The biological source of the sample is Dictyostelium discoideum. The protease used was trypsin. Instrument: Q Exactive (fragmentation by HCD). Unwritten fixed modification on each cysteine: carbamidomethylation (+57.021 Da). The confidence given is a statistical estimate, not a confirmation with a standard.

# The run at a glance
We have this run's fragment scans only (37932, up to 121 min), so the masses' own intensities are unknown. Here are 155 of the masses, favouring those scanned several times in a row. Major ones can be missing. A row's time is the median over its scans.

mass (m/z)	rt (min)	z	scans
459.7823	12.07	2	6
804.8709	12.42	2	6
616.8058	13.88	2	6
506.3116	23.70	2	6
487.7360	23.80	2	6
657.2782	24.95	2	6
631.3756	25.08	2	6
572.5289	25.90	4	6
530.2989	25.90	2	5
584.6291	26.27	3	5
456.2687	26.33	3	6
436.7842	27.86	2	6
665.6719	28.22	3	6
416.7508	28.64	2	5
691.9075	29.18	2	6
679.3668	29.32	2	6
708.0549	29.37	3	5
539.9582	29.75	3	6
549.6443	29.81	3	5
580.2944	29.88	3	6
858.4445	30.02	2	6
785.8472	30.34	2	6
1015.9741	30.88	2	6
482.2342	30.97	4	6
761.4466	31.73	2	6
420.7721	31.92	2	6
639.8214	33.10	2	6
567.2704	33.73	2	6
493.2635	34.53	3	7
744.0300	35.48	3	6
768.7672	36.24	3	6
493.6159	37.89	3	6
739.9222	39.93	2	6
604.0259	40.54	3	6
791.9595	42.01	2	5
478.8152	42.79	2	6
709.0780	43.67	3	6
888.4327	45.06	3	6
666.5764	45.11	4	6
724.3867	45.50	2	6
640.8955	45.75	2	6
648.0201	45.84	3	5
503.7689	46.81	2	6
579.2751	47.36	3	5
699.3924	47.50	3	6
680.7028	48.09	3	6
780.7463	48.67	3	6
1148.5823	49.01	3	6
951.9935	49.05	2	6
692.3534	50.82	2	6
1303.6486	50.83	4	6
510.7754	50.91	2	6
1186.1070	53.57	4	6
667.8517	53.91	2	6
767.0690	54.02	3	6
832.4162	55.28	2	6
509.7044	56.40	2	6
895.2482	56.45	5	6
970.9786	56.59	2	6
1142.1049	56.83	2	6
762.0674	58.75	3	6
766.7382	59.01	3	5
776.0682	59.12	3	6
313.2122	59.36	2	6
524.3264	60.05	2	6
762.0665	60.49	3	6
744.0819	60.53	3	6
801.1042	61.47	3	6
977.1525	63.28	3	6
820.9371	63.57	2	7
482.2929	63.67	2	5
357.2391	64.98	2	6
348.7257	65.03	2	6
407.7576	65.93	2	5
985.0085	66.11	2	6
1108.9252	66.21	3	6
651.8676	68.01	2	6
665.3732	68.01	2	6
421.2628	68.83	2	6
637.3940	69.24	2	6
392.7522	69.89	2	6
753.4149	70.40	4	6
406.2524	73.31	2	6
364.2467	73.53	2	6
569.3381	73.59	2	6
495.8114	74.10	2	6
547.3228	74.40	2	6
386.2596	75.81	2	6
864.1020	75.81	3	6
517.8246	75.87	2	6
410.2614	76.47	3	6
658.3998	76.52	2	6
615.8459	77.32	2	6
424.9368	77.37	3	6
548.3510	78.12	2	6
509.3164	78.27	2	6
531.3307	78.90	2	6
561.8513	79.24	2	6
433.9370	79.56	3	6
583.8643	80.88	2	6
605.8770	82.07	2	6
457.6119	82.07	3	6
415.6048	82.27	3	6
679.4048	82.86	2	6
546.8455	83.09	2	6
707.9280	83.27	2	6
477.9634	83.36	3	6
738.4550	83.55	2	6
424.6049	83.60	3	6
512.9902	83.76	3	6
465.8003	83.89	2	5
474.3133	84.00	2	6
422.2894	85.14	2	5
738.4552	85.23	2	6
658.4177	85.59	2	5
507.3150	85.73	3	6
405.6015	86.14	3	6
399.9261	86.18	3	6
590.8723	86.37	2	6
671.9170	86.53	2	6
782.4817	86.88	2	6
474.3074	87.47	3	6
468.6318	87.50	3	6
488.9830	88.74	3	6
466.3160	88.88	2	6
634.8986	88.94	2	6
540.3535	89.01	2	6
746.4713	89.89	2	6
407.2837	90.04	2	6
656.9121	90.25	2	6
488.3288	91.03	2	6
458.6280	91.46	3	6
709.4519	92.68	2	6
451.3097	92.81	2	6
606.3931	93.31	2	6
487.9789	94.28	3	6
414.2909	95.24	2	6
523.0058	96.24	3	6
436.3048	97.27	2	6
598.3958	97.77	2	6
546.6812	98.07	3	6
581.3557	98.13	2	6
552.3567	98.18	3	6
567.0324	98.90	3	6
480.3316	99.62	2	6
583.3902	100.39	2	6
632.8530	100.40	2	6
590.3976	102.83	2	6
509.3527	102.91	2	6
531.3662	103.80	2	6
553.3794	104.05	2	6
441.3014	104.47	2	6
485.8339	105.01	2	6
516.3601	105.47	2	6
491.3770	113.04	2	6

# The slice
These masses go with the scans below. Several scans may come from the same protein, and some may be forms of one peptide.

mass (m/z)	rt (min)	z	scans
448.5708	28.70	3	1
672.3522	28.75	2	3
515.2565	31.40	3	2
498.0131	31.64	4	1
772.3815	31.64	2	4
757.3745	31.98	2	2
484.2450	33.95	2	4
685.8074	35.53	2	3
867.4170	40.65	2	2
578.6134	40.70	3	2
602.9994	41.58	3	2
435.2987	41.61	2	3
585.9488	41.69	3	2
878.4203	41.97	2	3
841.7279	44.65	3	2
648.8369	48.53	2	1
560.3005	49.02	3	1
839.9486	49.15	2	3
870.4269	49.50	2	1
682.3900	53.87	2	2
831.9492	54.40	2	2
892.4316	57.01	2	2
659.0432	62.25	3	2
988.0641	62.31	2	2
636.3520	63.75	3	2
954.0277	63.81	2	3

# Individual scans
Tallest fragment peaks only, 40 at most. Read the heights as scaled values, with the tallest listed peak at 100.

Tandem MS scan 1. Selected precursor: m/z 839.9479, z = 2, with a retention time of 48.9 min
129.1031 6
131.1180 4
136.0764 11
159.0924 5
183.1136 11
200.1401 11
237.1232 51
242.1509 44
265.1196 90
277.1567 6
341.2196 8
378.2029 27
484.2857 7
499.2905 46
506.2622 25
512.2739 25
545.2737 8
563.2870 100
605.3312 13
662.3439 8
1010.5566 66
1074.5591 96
Ranking:
- TYLQVPESVVPATM[+15.9949]K | good, 90%
Protein: Small ribosomal subunit protein eS10 (rps10, O77082)
Fragment ions:
- y5, 563.2870
- y10, 1074.5591
- b2, 265.1196
- y10-CH4SO, 1010.5566
- a2, 237.1232
- y5-CH4SO, 499.2905
- internal LQ, 242.1509
- b3, 378.2029
- internal PESVV, 512.2739
- b4, 506.2622
- b5, 605.3312
- Imm-Y, 136.0764
- internal LQV, 341.2196
- y5-H2O, 545.2737
- y1-H2O, 129.1031
- internal YL, 277.1567

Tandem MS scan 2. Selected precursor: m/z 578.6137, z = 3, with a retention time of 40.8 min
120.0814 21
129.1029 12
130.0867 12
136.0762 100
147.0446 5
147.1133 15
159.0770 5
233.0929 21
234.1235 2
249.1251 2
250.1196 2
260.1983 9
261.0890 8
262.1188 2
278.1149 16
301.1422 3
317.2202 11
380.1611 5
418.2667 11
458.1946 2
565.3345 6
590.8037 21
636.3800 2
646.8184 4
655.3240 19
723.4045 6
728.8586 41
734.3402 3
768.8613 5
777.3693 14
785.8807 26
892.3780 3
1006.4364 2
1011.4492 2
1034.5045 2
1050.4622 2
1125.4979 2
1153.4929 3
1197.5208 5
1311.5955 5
Ranking:
- YNFEGRDESAFTGLK | firm, 99%
Protein: Large ribosomal subunit protein eL27 (rpl27, Q55BE6)
Fragment ions:
- Imm-Y, 136.0762
- y13++, 728.8586
- y14++, 785.8807
- y11++, 590.8037
- Imm-F, 120.0814
- y12++, 655.3240
- b2, 278.1149
- y1, 147.1133
- y14-NH3++, 777.3693
- y1-H2O, 129.1029
- y1-NH3, 130.0867
- y3, 317.2202
- y4, 418.2667
- y2, 260.1983
- b2-NH3, 261.0890
- y5, 565.3345
- y7, 723.4045
- internal SA, 159.0770
- y12-NH3++, 646.8184
- a2, 250.1196
- internal FT, 249.1251
- internal NF, 262.1188
- y6, 636.3800
- internal NF-CO, 234.1235

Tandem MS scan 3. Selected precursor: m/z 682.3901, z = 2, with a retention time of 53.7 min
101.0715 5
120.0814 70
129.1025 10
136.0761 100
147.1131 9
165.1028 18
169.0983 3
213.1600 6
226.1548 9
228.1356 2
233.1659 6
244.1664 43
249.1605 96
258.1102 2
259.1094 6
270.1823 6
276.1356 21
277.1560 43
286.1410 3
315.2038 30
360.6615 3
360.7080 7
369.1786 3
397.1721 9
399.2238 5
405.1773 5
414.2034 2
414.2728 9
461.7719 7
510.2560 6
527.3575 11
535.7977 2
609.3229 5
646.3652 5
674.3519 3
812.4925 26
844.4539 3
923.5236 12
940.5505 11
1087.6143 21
Ranking:
- YLFQEGVLVAPK | firm, 99%
Protein: Small ribosomal subunit protein eS10 (rps10, O77082)
Fragment ions:
- Imm-Y, 136.0761
- a2, 249.1605
- Imm-F, 120.0814
- y2, 244.1664
- b2, 277.1560
- y3, 315.2038
- y8, 812.4925
- y10, 1087.6143
- internal FQ, 276.1356
- y9-NH3, 923.5236
- y5, 527.3575
- y9, 940.5505
- y1-H2O, 129.1025
- y4, 414.2728
- y2-H2O, 226.1548
- y1, 147.1131
- y9-H2O++, 461.7719
- internal VL, 213.1600
- internal GVL, 270.1823
- Imm-Q, 101.0715
- internal EGVL, 399.2238
- internal FQE, 405.1773
- internal AP, 169.0983
- internal EGV, 286.1410
- y10-NH3++, 535.7977
- internal QE, 258.1102
- internal QEGV, 414.2034

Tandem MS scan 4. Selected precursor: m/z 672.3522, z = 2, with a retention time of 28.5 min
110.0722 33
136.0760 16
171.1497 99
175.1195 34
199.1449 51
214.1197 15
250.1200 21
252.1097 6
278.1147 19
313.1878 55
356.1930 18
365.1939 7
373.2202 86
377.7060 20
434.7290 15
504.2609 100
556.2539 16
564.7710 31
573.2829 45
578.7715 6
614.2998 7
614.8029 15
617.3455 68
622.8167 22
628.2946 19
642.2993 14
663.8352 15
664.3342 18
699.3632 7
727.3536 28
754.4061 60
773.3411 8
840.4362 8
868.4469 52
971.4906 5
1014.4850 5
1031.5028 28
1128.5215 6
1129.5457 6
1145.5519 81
Ranking:
- VVNYNHIMPTR | firm, 99%
Protein: Large ribosomal subunit protein eL27 (rpl27, Q55BE6)
Fragment ions:
- y4, 504.2609
- a2, 171.1497
- y3, 373.2202
- y9, 1145.5519
- y5, 617.3455
- y6, 754.4061
- b3, 313.1878
- y7, 868.4469
- b2, 199.1449
- y9++, 573.2829
- y1, 175.1195
- Imm-H, 110.0722
- y9-NH3++, 564.7710
- y8, 1031.5028
- b6, 727.3536
- y10++, 622.8167
- internal NY-CO, 250.1200
- y6++, 377.7060
- internal NY, 278.1147
- prec-NH3++ isotope, 664.3342
- y3-NH3, 356.1930
- Imm-Y, 136.0760
- prec-NH3++, 663.8352
- internal VN, 214.1197
- y7++, 434.7290
- b7, 840.4362
- internal NHI, 365.1939
- y10-NH3++, 614.2998
- a6, 699.3632
- y9-NH3, 1128.5215
- internal NH, 252.1097
- y8-NH3, 1014.4850

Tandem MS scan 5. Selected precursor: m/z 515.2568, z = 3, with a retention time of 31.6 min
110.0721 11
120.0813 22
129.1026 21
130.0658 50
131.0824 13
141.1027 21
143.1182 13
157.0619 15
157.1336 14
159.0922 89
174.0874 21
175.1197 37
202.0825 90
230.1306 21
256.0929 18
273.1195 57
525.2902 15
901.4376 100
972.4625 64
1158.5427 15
Ranking:
- NSAIWASGTMGHGVR | firm, 99%
Protein: Comitin (comA, Q03380)
Fragment ions:
- y9, 901.4376
- b2, 202.0825
- Imm-W, 159.0922
- y10, 972.4625
- b3, 273.1195
- y1, 175.1197
- a2, 174.0874
- b3-NH3, 256.0929
- y5, 525.2902
- y11, 1158.5427
- Imm-H, 110.0721

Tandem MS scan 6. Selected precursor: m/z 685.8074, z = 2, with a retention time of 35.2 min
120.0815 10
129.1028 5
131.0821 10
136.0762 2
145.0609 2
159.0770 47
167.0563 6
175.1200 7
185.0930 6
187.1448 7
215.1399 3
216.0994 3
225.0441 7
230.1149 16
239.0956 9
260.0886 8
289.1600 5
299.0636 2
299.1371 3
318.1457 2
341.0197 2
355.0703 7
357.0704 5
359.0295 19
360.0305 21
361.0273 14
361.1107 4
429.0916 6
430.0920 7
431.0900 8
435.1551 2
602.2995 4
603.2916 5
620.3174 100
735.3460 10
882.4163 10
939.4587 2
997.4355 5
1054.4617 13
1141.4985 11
Ranking:
- TGASGDFDPSFNR | firm, 99%
Protein: Small ribosomal subunit protein eS10 (rps10, O77082)
Fragment ions:
- y5, 620.3174
- b2, 159.0770
- b3, 230.1149
- y9, 1054.4617
- y10, 1141.4985
- y7, 882.4163
- Imm-F, 120.0815
- a2, 131.0821
- y6, 735.3460
- internal SGD, 260.0886
- y1, 175.1200
- internal PS, 185.0930
- y2, 289.1600
- y5-NH3, 603.2916
- y8, 997.4355
- internal GAS, 216.0994
- b4-H2O, 299.1371
- internal SG, 145.0609
- internal GDFD, 435.1551

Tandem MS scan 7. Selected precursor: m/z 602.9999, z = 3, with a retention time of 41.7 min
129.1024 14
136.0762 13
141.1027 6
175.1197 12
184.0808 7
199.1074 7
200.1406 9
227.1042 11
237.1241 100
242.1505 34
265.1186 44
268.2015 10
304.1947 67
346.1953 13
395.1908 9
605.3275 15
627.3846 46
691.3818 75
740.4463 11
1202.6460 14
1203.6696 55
Against scan 1, the neutral mass is about 128.10 Da heavier. The peaks in common include that scan's b2 and b5. Shifted by that mass: scan 1's y5 to 691.3818 (y6 here), y10 to 1202.6460 (y11 here).
Ranking:
- TYLQVPESVVPATM[+15.9949]KK | tentative, 60%
Protein: Small ribosomal subunit protein eS10 (rps10, O77082), if the peptide is right
Fragment ions:
- a2, 237.1241
- y6, 691.3818
- y6-CH4SO, 627.3846
- b2, 265.1186
- internal LQ, 242.1505
- b5, 605.3275
- y11, 1202.6460
- y1-H2O, 129.1024
- y6++, 346.1953
- Imm-Y, 136.0762
- internal PE, 227.1042
- internal PE-CO, 199.1074

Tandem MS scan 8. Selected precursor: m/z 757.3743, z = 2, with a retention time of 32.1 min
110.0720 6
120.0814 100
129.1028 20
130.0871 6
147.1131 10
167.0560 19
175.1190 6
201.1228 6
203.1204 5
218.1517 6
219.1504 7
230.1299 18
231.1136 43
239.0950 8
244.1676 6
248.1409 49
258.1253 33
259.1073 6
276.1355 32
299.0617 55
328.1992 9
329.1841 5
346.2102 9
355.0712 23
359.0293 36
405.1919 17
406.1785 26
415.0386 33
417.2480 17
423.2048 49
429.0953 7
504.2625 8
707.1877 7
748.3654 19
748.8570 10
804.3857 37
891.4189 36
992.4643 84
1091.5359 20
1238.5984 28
Ranking:
- QFFVTSGSNEAQAK | firm, 99%
Protein: Calcium-binding protein 4a (cbpD1, Q54RF4)
Fragment ions:
- Imm-F, 120.0814
- y10, 992.4643
- a2, 248.1409
- b3, 423.2048
- y8, 804.3857
- y9, 891.4189
- b2-H2O, 258.1253
- b2, 276.1355
- y12, 1238.5984
- b3-NH3, 406.1785
- y11, 1091.5359
- y1-H2O, 129.1028
- prec-H2O++, 748.3654
- b3-H2O, 405.1919
- y4, 417.2480
- prec-NH3++, 748.8570
- y1, 147.1131
- y3, 346.2102
- y3-H2O, 328.1992
- b4-H2O, 504.2625
- b2-NH3, 259.1073
- y2-NH3, 201.1228
- y2, 218.1517
- y1-NH3, 130.0871
- y3-NH3, 329.1841

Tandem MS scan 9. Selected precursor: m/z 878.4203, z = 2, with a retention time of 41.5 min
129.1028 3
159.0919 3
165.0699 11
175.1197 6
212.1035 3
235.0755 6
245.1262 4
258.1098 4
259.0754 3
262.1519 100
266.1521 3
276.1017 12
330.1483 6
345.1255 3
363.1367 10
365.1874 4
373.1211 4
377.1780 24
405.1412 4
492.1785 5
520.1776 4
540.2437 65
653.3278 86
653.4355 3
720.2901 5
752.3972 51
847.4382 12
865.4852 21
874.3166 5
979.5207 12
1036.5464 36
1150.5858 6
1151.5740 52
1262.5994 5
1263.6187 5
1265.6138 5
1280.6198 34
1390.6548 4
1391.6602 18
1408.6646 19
Ranking:
- LSM[+15.9949]QEDGNLVIYDSR | firm, 99%
Protein: Comitin (comA, Q03380)
Fragment ions:
- y2, 262.1519
- y5, 653.3278
- y4, 540.2437
- y10, 1151.5740
- y6, 752.3972
- y9, 1036.5464
- y11, 1280.6198
- y3, 377.1780
- y7, 865.4852
- y12, 1408.6646
- y12-NH3, 1391.6602
- internal M[+15.9949]Q, 276.1017
- y8, 979.5207
- internal SM[+15.9949]Q, 363.1367
- internal SM[+15.9949], 235.0755
- b3-H2O, 330.1483
- y1, 175.1197
- y11-H2O, 1262.5994
- b6, 720.2901
- internal SM[+15.9949]QE, 492.1785
- y12-H2O, 1390.6548
- internal QE, 258.1098
- y2-NH3, 245.1262
- internal SM[+15.9949]Q-H2O, 345.1255

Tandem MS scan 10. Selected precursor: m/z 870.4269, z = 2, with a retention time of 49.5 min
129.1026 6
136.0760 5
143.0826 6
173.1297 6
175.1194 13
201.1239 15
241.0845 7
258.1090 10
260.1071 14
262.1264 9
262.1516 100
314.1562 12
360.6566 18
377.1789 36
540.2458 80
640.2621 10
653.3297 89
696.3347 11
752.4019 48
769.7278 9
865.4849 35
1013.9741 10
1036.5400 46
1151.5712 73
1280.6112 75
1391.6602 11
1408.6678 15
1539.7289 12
Relative to scan 9, the neutral mass is about 15.99 Da lighter. Recurring here: scan 9's y4, y5, y6, y7, y9, y10, y11 and y12.
Ranking:
- LSMQEDGNLVIYDSR | firm, 99%
Protein: Comitin (comA, Q03380)
Fragment ions:
- y2, 262.1516
- y5, 653.3297
- y4, 540.2458
- y11, 1280.6112
- y10, 1151.5712
- y6, 752.4019
- y9, 1036.5400
- y3, 377.1789
- y7, 865.4849
- b2, 201.1239
- y12, 1408.6678
- internal MQ, 260.1071
- y1, 175.1194
- b3-H2O, 314.1562
- y13, 1539.7289
- y12-NH3, 1391.6602
- y12-NH3++, 696.3347
- internal QE, 258.1090
- a2, 173.1297
- Imm-Y, 136.0760

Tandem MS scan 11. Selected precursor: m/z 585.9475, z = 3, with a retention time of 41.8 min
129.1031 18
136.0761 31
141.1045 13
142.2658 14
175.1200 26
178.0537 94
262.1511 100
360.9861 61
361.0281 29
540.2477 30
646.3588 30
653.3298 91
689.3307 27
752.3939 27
Same neutral mass as scan 9, in a different charge state and at about the same time. The peaks in common include that scan's y1, y2, y4, y5 and y6.
Ranking:
- LSM[+15.9949]QEDGNLVIYDSR | good, 90%
Protein: Comitin (comA, Q03380)
Fragment ions:
- y2, 262.1511
- y5, 653.3298
- Imm-Y, 136.0761
- y4, 540.2477
- y6, 752.3939
- y1, 175.1200

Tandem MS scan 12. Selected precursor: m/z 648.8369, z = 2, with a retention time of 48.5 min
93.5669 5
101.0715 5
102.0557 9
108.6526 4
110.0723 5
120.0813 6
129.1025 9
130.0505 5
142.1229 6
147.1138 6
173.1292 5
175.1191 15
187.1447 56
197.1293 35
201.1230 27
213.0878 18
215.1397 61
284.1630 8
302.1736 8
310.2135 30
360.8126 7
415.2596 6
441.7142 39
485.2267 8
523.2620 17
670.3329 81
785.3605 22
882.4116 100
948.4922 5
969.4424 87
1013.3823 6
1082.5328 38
Ranking:
- LTISPDFGYGAR | firm, 99%
Protein: FK506-binding protein 1 (fkbp1, Q554J3)
Fragment ions:
- y8, 882.4116
- y9, 969.4424
- y6, 670.3329
- b2, 215.1397
- a2, 187.1447
- y8++, 441.7142
- y10, 1082.5328
- b2-H2O, 197.1293
- b3-H2O, 310.2135
- internal IS, 201.1230
- y7, 785.3605
- internal PD, 213.0878
- y5, 523.2620
- y1, 175.1191
- internal TIS, 302.1736
- internal TIS-H2O, 284.1630
- y9++, 485.2267
- b4, 415.2596
- Imm-F, 120.0813
- internal IS-CO, 173.1292

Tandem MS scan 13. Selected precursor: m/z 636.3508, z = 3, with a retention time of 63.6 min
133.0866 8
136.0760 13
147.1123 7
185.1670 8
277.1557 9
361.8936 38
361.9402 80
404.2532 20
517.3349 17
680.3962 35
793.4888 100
Ranking:
- LIM[+15.9949]QNDGNLVLYIGSLK | good, 90%
Protein: Comitin (comA, Q03380)
Fragment ions:
- y7, 793.4888
- y6, 680.3962
- y4, 404.2532
- y5, 517.3349
- Imm-Y, 136.0760
- internal LY, 277.1557
- y1, 147.1123

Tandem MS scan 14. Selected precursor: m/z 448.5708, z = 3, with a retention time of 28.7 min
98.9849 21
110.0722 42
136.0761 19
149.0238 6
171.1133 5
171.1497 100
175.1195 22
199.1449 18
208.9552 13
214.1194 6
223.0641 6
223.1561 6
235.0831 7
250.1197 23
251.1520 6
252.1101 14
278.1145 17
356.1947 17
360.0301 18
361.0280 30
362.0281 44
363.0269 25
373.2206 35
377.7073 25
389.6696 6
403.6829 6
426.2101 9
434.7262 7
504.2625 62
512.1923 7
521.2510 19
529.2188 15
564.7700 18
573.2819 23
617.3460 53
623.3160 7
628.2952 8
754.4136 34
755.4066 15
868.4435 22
The same neutral mass as scan 4, at another charge and at about the same time. Recurring here: that scan's y1, y3, y4, y5, y6++, y7, y7++ and y9++.
Ranking:
- VVNYNHIMPTR | firm, 99%
Protein: Large ribosomal subunit protein eL27 (rpl27, Q55BE6)
Fragment ions:
- a2, 171.1497
- y4, 504.2625
- y5, 617.3460
- Imm-H, 110.0722
- y3, 373.2206
- y6++, 377.7073
- y9++, 573.2819
- internal NY-CO, 250.1197
- y1, 175.1195
- y7, 868.4435
- Imm-Y, 136.0761
- y9-NH3++, 564.7700
- b2, 199.1449
- internal NY, 278.1145
- y3-NH3, 356.1947
- internal NYNH, 529.2188
- internal NH, 252.1101
- y7-NH3++, 426.2101
- y7++, 434.7262
- internal VN, 214.1194
- internal HI-CO, 223.1561
- internal HI, 251.1520

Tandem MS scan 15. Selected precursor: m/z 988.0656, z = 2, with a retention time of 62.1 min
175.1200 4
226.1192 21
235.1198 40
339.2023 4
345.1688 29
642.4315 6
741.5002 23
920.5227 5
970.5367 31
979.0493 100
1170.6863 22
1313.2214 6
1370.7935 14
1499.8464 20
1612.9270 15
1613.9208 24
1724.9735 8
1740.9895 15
Ranking:
- HPQIETVSNLDVLQILR | firm, 99%
Protein: Small ribosomal subunit protein eS10 (rps10, O77082)
Fragment ions:
- prec-H2O++, 979.0493
- b2, 235.1198
- b3-H2O, 345.1688
- y14 isotope, 1613.9208
- y6, 741.5002
- y10, 1170.6863
- internal PQ, 226.1192
- y13, 1499.8464
- y15, 1740.9895
- y14, 1612.9270
- y12, 1370.7935
- y5, 642.4315
- internal PQI, 339.2023
- y1, 175.1200

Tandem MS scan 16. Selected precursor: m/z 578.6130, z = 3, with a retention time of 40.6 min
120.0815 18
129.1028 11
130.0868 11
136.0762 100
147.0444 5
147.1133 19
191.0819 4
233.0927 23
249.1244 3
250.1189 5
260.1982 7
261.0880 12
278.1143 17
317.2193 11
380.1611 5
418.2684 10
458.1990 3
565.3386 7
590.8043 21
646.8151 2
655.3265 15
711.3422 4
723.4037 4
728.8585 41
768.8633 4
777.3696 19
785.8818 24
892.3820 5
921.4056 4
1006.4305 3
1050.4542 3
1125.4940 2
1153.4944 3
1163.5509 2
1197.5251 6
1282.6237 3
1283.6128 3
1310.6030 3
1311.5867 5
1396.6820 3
The same precursor as scan 2 and at about the same time. The peaks in common include that scan's y3, y4, y5, y7, y11++, y12++, y13++ and y14++.
Ranking:
- YNFEGRDESAFTGLK | firm, 99%
Protein: Large ribosomal subunit protein eL27 (rpl27, Q55BE6)
Fragment ions:
- Imm-Y, 136.0762
- y13++, 728.8585
- y14++, 785.8818
- y11++, 590.8043
- y14-NH3++, 777.3696
- y1, 147.1133
- Imm-F, 120.0815
- b2, 278.1143
- y12++, 655.3265
- b2-NH3, 261.0880
- y3, 317.2193
- y1-H2O, 129.1028
- y1-NH3, 130.0868
- y4, 418.2684
- y2, 260.1982
- y5, 565.3386
- a2, 250.1189
- y7, 723.4037
- internal EGRD, 458.1990
- internal FT, 249.1244
- y12-NH3++, 646.8151

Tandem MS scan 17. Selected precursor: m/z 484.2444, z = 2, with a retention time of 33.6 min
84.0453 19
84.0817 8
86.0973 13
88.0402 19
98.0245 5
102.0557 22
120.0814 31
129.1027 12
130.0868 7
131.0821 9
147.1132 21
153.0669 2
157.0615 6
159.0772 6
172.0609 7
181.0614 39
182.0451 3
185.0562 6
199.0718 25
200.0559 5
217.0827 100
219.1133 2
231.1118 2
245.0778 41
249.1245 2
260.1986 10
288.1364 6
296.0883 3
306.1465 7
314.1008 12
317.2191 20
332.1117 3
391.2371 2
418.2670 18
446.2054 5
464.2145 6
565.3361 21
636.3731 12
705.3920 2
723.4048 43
Compared with scan 16, this peptide measures about 766.34 Da lighter. The peaks in common include that scan's y1, y2, y3, y4, y5 and y7.
Ranking:
- DESAFTGLK | firm, 99%
Protein: Large ribosomal subunit protein eL27 (rpl27, Q55BE6)
Fragment ions:
- a2, 217.0827
- y7, 723.4048
- b2, 245.0778
- Imm-F, 120.0814
- Imm-E, 102.0557
- y5, 565.3361
- y1, 147.1132
- y3, 317.2191
- a1, 88.0402
- Imm-E-H2O, 84.0453
- y4, 418.2670
- Imm-L/I, 86.0973
- b3-H2O, 314.1008
- y6, 636.3731
- y1-H2O, 129.1027
- y2, 260.1986
- internal SA-CO, 131.0821
- Imm-K-NH3, 84.0817
- y1-NH3, 130.0868
- internal SAF, 306.1465
- internal SAF-H2O, 288.1364
- internal SA, 159.0772
- b3, 332.1117
- internal FT, 249.1245
- internal FT-H2O, 231.1118
- internal AF, 219.1133
- y7-H2O, 705.3920

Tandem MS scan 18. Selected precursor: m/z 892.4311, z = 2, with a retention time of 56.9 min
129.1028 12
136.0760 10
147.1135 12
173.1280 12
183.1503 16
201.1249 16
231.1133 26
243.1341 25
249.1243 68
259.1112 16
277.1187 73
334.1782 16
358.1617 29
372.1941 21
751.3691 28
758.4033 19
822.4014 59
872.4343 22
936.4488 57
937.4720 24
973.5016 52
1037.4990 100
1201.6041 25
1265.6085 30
Ranking:
- EFLEDLTNATNEM[+15.9949]IK | firm, 99%
Protein: Calcium-binding protein 4a (cbpD1, Q54RF4)
Fragment ions:
- y9, 1037.4990
- b2, 277.1187
- a2, 249.1243
- y7, 822.4014
- y8, 936.4488
- y9-CH4SO, 973.5016
- y11, 1265.6085
- internal LED, 358.1617
- y6, 751.3691
- y11-CH4SO, 1201.6041
- internal LE, 243.1341
- b3-H2O, 372.1941
- y7-CH4SO, 758.4033
- b2-H2O, 259.1112
- y1, 147.1135
- y1-H2O, 129.1028

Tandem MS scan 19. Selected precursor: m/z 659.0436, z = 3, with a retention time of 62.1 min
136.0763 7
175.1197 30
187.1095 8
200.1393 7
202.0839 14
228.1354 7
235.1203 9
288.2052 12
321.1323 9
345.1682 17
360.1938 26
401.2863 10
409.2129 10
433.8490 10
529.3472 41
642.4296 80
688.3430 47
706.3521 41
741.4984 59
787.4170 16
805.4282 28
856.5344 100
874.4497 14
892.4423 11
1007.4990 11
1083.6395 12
Same neutral mass as scan 15, at another charge and at about the same time. Recurring here: scan 15's b2, y1, y5 and y6.
Ranking:
- HPQIETVSNLDVLQILR | firm, 99%
Protein: Small ribosomal subunit protein eS10 (rps10, O77082)
Fragment ions:
- y7, 856.5344
- y5, 642.4296
- y6, 741.4984
- b6-H2O, 688.3430
- b6, 706.3521
- y4, 529.3472
- y1, 175.1197
- b7, 805.4282
- b3-H2O, 345.1682
- b7-H2O, 787.4170
- b8-H2O, 874.4497
- internal SN, 202.0839
- y9, 1083.6395
- y2, 288.2052
- b8, 892.4423
- y3, 401.2863
- b2, 235.1203
- internal VS, 187.1095
- internal NL, 228.1354
- internal NL-CO, 200.1393

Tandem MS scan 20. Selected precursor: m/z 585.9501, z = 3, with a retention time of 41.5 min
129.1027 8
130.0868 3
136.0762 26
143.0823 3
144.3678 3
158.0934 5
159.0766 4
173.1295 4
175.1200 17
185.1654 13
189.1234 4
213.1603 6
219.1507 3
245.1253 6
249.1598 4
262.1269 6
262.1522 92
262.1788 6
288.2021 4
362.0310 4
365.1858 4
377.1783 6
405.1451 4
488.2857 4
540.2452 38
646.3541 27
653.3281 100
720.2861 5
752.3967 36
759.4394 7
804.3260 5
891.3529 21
Same neutral mass as scan 9, in a different charge state and at about the same time. The peaks in common include that scan's b6, y1, y2, y3, y4, y5 and y6.
Ranking:
- LSM[+15.9949]QEDGNLVIYDSR | firm, 99%
Protein: Comitin (comA, Q03380)
Fragment ions:
- y5, 653.3281
- y2, 262.1522
- y4, 540.2452
- y6, 752.3967
- Imm-Y, 136.0762
- b8, 891.3529
- y1, 175.1200
- internal LV-CO, 185.1654
- y3, 377.1783
- y2-NH3, 245.1253
- internal LV, 213.1603
- y1-NH3, 158.0934
- b6, 720.2861
- internal M[+15.9949]QE, 405.1451
- a2, 173.1295

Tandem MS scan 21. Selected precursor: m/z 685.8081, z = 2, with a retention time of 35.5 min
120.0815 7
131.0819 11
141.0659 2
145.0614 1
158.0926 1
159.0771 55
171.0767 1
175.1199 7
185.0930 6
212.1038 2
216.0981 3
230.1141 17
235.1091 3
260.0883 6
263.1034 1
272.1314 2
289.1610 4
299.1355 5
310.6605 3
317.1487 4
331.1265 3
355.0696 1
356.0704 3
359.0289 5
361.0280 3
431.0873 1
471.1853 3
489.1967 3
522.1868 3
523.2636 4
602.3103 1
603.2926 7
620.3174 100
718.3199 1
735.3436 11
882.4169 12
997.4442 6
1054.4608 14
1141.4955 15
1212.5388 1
The same precursor as scan 6 and at about the same time. The peaks in common include that scan's y1, y2, y5, y6, y7, y8, y9 and y10.
Ranking:
- TGASGDFDPSFNR | firm, 99%
Protein: Small ribosomal subunit protein eS10 (rps10, O77082)
Fragment ions:
- y5, 620.3174
- b2, 159.0771
- b3, 230.1141
- y10, 1141.4955
- y9, 1054.4608
- y7, 882.4169
- a2, 131.0819
- y6, 735.3436
- Imm-F, 120.0815
- y1, 175.1199
- y5-NH3, 603.2926
- internal PS, 185.0930
- internal SGD, 260.0883
- y8, 997.4442
- b4-H2O, 299.1355
- b4, 317.1487
- y2, 289.1610
- y4, 523.2636
- internal ASGD, 331.1265
- internal GAS, 216.0981
- b6-H2O, 471.1853
- internal SF, 235.1091
- b6, 489.1967
- b3-H2O, 212.1038
- b2-H2O, 141.0659
- internal SG, 145.0614
- y5-H2O, 602.3103
- internal DF, 263.1034
- y6-NH3, 718.3199
- y11, 1212.5388
- y1-NH3, 158.0926

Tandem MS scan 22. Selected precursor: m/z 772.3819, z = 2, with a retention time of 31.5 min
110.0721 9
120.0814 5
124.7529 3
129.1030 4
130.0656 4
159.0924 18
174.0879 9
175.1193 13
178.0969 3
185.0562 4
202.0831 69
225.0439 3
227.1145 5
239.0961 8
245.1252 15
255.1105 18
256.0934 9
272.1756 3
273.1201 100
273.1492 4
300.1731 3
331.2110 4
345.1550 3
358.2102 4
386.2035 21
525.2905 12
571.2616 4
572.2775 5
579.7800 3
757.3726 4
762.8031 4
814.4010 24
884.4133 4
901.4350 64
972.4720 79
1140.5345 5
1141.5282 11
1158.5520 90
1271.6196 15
The same neutral mass as scan 5, in a different charge state and at about the same time. Shared peaks include that scan's b2, b3, y1, y5, y9, y10 and y11.
Ranking:
- NSAIWASGTMGHGVR | firm, 99%
Protein: Comitin (comA, Q03380)
Fragment ions:
- b3, 273.1201
- y11, 1158.5520
- y10, 972.4720
- b2, 202.0831
- y9, 901.4350
- y8, 814.4010
- b4, 386.2035
- Imm-W, 159.0924
- b3-H2O, 255.1105
- a3, 245.1252
- y1, 175.1193
- y5, 525.2905
- y11-NH3, 1141.5282
- a2, 174.0879
- b3-NH3, 256.0934
- Imm-H, 110.0721
- y11-H2O, 1140.5345
- b5, 572.2775
- y3, 331.2110
- y9-NH3, 884.4133
- a4, 358.2102
- y11-NH3++, 571.2616
- y7, 757.3726
- b2-NH3, 185.0562
- internal WAS, 345.1550
- y11++, 579.7800
- internal IW-CO, 272.1756
- internal IW, 300.1731

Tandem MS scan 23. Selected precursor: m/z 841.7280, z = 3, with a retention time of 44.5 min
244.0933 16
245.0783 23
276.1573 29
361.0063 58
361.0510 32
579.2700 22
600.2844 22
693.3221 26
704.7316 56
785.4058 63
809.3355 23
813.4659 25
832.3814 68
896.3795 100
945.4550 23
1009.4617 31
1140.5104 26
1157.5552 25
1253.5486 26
Ranking:
- TPSKEELDQELDEISNSNAM[+15.9949]KE | good, 90%
Protein: Chromatin target of PRMT1 protein C-terminal domain-containing protein (DDB_G0281811, Q54TJ7)
Fragment ions:
- y8, 896.3795
- y8-CH4SO, 832.3814
- b7, 785.4058
- y9, 1009.4617
- y2, 276.1573
- y11, 1253.5486
- b10-NH3, 1140.5104
- b12++, 693.3221
- b10, 1157.5552
- y7, 809.3355
- internal DE, 245.0783
- b10++, 579.2700
- internal DQ, 244.0933

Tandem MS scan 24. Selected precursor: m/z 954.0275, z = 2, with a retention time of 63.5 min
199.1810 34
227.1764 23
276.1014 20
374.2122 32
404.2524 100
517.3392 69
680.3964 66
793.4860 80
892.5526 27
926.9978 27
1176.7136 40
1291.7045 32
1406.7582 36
Same neutral mass as scan 13, in a different charge state and at about the same time. Shared peaks include that scan's y4, y5, y6 and y7.
Ranking:
- LIM[+15.9949]QNDGNLVLYIGSLK | firm, 99%
Protein: Comitin (comA, Q03380)
Fragment ions:
- y4, 404.2524
- y7, 793.4860
- y5, 517.3392
- y6, 680.3964
- y11, 1176.7136
- a2, 199.1810
- b3, 374.2122
- y8, 892.5526
- b2, 227.1764
- internal M[+15.9949]Q, 276.1014

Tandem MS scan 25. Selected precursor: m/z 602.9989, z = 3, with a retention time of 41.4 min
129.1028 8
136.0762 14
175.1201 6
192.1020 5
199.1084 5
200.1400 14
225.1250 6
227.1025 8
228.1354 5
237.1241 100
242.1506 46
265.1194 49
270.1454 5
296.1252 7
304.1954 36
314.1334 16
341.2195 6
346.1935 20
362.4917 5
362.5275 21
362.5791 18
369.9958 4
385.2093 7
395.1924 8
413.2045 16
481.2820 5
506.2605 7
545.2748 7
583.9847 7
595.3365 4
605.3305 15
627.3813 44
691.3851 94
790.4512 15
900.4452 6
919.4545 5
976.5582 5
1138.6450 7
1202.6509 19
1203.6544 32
Relative to scan 1, the neutral mass is about 128.09 Da heavier. Recurring here: scan 1's b2, b4 and b5. Moved by the same mass: scan 1's y5 to 691.3851 (y6 here), y10 to 1202.6509 (y11 here).
Ranking:
- TYLQVPESVVPATM[+15.9949]KK | good, 90%
Protein: Small ribosomal subunit protein eS10 (rps10, O77082)
Fragment ions:
- a2, 237.1241
- y6, 691.3851
- b2, 265.1194
- internal LQ, 242.1506
- y6-CH4SO, 627.3813
- y6++, 346.1935
- y11, 1202.6509
- internal PES, 314.1334
- internal VPES, 413.2045
- b5, 605.3305
- y7, 790.4512
- internal QV-CO, 200.1400
- Imm-Y, 136.0762
- internal PE, 227.1025
- y1-H2O, 129.1028
- y11-CH4SO, 1138.6450
- internal PES-H2O, 296.1252
- b4, 506.2605
- internal PATM[+15.9949]K, 545.2748
- internal LQV, 341.2195
- b8-H2O, 900.4452
- y9, 976.5582
- internal QV, 228.1354
- internal PE-CO, 199.1084
- internal PAT, 270.1454

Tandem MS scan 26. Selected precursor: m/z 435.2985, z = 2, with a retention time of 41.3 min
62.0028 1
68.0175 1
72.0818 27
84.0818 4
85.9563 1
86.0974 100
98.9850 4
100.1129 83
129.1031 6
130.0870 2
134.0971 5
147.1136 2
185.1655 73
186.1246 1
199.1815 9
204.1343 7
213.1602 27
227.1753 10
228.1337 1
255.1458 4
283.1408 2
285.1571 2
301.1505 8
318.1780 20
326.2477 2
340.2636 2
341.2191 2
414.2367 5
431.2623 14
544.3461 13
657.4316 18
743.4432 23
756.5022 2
Ranking:
- LVILLNGK | firm, 99%
Protein: Large ribosomal subunit protein eL27 (rpl27, Q55BE6)
Fragment ions:
- Imm-L/I, 86.0974
- a2, 185.1655
- Imm-V, 72.0818
- b2, 213.1602
- y3, 318.1780
- y6, 657.4316
- y4, 431.2623
- y5, 544.3461
- internal IL, 227.1753
- internal IL-CO, 199.1815
- y3-NH3, 301.1505
- y2, 204.1343
- y1-H2O, 129.1031
- y4-NH3, 414.2367
- Imm-K-NH3, 84.0818
- y1, 147.1136
- internal LLN, 341.2191
- internal LNG, 285.1571
- b3, 326.2477
- y1-NH3, 130.0870
- y7, 756.5022
- internal LN, 228.1337
- y2-H2O, 186.1246

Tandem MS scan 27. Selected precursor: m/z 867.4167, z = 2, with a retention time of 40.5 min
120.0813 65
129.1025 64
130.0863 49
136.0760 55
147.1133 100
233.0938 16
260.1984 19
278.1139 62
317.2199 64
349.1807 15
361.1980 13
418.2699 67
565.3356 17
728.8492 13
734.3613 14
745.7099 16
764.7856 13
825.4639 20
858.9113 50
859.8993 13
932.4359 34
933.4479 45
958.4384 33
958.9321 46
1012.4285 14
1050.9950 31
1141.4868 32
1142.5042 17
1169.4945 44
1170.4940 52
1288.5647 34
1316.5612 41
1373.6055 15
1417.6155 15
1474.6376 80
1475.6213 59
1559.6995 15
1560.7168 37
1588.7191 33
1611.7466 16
The same neutral mass as scan 2, at another charge and at about the same time. Shared peaks include scan 2's b2, y1, y2, y3, y4, y5 and y13++.
Ranking:
- YNFEGRDESAFTGLK | good, 90%
Protein: Large ribosomal subunit protein eL27 (rpl27, Q55BE6)
Fragment ions:
- y1, 147.1133
- b13, 1474.6376
- y4, 418.2699
- Imm-F, 120.0813
- y1-H2O, 129.1025
- y3, 317.2199
- b2, 278.1139
- Imm-Y, 136.0760
- b10 isotope, 1170.4940
- prec-NH3++, 858.9113
- y1-NH3, 130.0863
- b10, 1169.4945
- b11, 1316.5612
- a11, 1288.5647
- y2, 260.1984
- y5, 565.3356
- b12, 1417.6155
- y13++, 728.8492

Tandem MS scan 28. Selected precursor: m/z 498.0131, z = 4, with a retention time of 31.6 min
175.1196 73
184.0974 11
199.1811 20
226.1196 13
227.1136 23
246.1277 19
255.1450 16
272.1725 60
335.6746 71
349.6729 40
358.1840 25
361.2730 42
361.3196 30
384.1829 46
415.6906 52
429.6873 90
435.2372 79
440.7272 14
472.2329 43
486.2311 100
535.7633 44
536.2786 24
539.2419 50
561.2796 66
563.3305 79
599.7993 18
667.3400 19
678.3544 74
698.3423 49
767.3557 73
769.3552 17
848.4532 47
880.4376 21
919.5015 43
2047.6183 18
Ranking:
- SRPYGHCLVAGIDKYPR | firm, 99%
Protein: Large ribosomal subunit protein eL27 (rpl27, Q55BE6)
Fragment ions:
- b8++, 486.2311
- b7++, 429.6873
- y3, 435.2372
- y4, 563.3305
- y5, 678.3544
- y1, 175.1196
- b5, 561.2796
- y2, 272.1725
- b6, 698.3423
- y7, 848.4532
- b9++, 535.7633
- y8, 919.5015
- b6++, 349.6729
- b2-NH3, 227.1136
- b11++, 599.7993
- y2-NH3, 255.1450

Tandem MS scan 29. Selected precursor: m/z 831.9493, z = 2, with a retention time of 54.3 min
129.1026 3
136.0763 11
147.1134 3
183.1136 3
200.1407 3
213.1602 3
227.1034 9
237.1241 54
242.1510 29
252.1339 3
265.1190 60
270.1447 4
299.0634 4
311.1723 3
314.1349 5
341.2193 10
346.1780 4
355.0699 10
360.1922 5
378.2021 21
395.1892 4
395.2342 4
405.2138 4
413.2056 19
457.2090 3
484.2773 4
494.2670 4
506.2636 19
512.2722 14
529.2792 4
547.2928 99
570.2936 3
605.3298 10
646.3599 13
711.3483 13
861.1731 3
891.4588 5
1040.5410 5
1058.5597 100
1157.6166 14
Relative to scan 1, this peptide measures about 16.00 Da lighter. Recurring here: scan 1's b2, b3, b4 and b5. Moved by the same mass: scan 1's y5 to 547.2928, y10 to 1058.5597.
Ranking:
- TYLQVPESVVPATMK | firm, 99%
Protein: Small ribosomal subunit protein eS10 (rps10, O77082)
Fragment ions:
- y10, 1058.5597
- y5, 547.2928
- b2, 265.1190
- a2, 237.1241
- internal LQ, 242.1510
- b3, 378.2021
- internal VPES, 413.2056
- b4, 506.2636
- y11, 1157.6166
- internal PESVV, 512.2722
- y6, 646.3599
- Imm-Y, 136.0763
- b5, 605.3298
- internal LQV, 341.2193
- internal PE, 227.1034
- b3-H2O, 360.1922
- y10-H2O, 1040.5410
- internal PES, 314.1349
- internal YLQ, 405.2138
- y5-H2O, 529.2792
- internal PAT, 270.1447
- y1, 147.1134
- y1-H2O, 129.1026
- internal PAT-H2O, 252.1339

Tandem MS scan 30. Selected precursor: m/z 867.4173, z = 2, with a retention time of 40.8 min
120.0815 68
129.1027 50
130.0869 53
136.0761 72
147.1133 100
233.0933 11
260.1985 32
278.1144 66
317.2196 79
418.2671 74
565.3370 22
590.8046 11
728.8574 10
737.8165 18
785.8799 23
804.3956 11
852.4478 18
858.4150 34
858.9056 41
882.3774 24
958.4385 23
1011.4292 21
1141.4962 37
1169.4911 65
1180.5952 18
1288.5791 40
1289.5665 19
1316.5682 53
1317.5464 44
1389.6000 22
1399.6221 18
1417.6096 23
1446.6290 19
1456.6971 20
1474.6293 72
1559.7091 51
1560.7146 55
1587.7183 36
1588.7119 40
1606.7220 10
The same neutral mass as scan 2, at another charge and at about the same time. Shared peaks include that scan's y1, y2, y3, y4, y5, y11++, y13++ and y14++.
Ranking:
- YNFEGRDESAFTGLK | firm, 99%
Protein: Large ribosomal subunit protein eL27 (rpl27, Q55BE6)
Fragment ions:
- y1, 147.1133
- y3, 317.2196
- y4, 418.2671
- b13, 1474.6293
- Imm-Y, 136.0761
- Imm-F, 120.0815
- b2, 278.1144
- b10, 1169.4911
- a14 isotope, 1560.7146
- y1-NH3, 130.0869
- b11, 1316.5682
- a14, 1559.7091
- y1-H2O, 129.1027
- prec-NH3++, 858.9056
- b14 isotope, 1588.7119
- a10, 1141.4962
- b14, 1587.7183
- prec-H2O++, 858.4150
- y2, 260.1985
- b7, 882.3774
- y14++, 785.8799
- b12, 1417.6096
- y5, 565.3370
- b8, 1011.4292
- y13, 1456.6971
- a13, 1446.6290
- b13++, 737.8165
- y11, 1180.5952
- y8, 852.4478
- y11++, 590.8046
- y13++, 728.8574

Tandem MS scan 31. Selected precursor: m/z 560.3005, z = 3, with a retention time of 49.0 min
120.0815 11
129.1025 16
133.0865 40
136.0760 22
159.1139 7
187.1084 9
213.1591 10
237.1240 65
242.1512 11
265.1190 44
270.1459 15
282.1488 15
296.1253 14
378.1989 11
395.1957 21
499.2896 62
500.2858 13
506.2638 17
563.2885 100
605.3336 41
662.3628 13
The same neutral mass as scan 1, in a different charge state and at about the same time. The peaks in common include that scan's b2, b3, b4, b5 and y5.
Ranking:
- TYLQVPESVVPATM[+15.9949]K | firm, 99%
Protein: Small ribosomal subunit protein eS10 (rps10, O77082)
Fragment ions:
- y5, 563.2885
- a2, 237.1240
- y5-CH4SO, 499.2896
- b2, 265.1190
- b5, 605.3336
- Imm-Y, 136.0760
- y3, 395.1957
- b4, 506.2638
- y1-H2O, 129.1025
- y5++, 282.1488
- internal PAT, 270.1459
- y6, 662.3628
- internal LQ, 242.1512
- b3, 378.1989
- internal SV, 187.1084
- internal SV-CO, 159.1139

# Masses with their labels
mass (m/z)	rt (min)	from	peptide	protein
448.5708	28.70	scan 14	VVNYNHIMPTR	rpl27
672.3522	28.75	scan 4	VVNYNHIMPTR	rpl27
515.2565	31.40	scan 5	NSAIWASGTMGHGVR	comA
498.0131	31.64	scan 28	SRPYGHCLVAGIDKYPR	rpl27
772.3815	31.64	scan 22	NSAIWASGTMGHGVR	comA
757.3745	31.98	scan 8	QFFVTSGSNEAQAK	cbpD1
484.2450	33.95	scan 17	DESAFTGLK	rpl27
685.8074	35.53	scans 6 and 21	TGASGDFDPSFNR	rps10
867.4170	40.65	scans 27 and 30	YNFEGRDESAFTGLK	rpl27
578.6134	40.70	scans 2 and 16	YNFEGRDESAFTGLK	rpl27
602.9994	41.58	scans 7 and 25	TYLQVPESVVPATM[+15.9949]KK	rps10
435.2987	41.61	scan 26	LVILLNGK	rpl27
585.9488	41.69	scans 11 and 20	LSM[+15.9949]QEDGNLVIYDSR	comA
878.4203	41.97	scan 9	LSM[+15.9949]QEDGNLVIYDSR	comA
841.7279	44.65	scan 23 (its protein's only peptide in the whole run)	TPSKEELDQELDEISNSNAM[+15.9949]KE	Chromatin target of PRMT1 protein C-terminal domain-containing protein (Q54TJ7) (rests on one peptide)
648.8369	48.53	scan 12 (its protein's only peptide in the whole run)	LTISPDFGYGAR	fkbp1 (rests on one peptide)
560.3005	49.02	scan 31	TYLQVPESVVPATM[+15.9949]K	rps10
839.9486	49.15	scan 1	TYLQVPESVVPATM[+15.9949]K	rps10
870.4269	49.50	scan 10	LSMQEDGNLVIYDSR	comA
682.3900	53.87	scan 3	YLFQEGVLVAPK	rps10
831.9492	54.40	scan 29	TYLQVPESVVPATMK	rps10
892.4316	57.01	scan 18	EFLEDLTNATNEM[+15.9949]IK	cbpD1
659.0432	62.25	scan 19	HPQIETVSNLDVLQILR	rps10
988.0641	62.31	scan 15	HPQIETVSNLDVLQILR	rps10
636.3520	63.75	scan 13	LIM[+15.9949]QNDGNLVLYIGSLK	comA
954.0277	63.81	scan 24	LIM[+15.9949]QNDGNLVLYIGSLK	comA

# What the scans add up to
- Scans 1, 3, 6, 15, 19, 21, 25, 29 and 31: 5 peptides of Small ribosomal subunit protein eS10 (rps10, O77082). These scans cover residues 15-26, 33-49, 80-95 and 112-124 of its 154 residues. Scan 7 may belong here too.
- Scans 2, 4, 14, 16, 17, 26, 27, 28 and 30: 5 peptides of Large ribosomal subunit protein eL27 (rpl27, Q55BE6). These scans cover residues 11-18, 38-54 and 77-102 of its 144 residues.
- Scans 5, 9, 10, 11, 13, 20, 22 and 24: 3 peptides of Comitin (comA, Q03380). These scans cover residues 27-43 and 66-95 of its 185 residues.
- Scans 8 and 18: 2 peptides of Calcium-binding protein 4a (cbpD1, Q54RF4). These scans cover residues 6-20 and 112-125 of its 162 residues.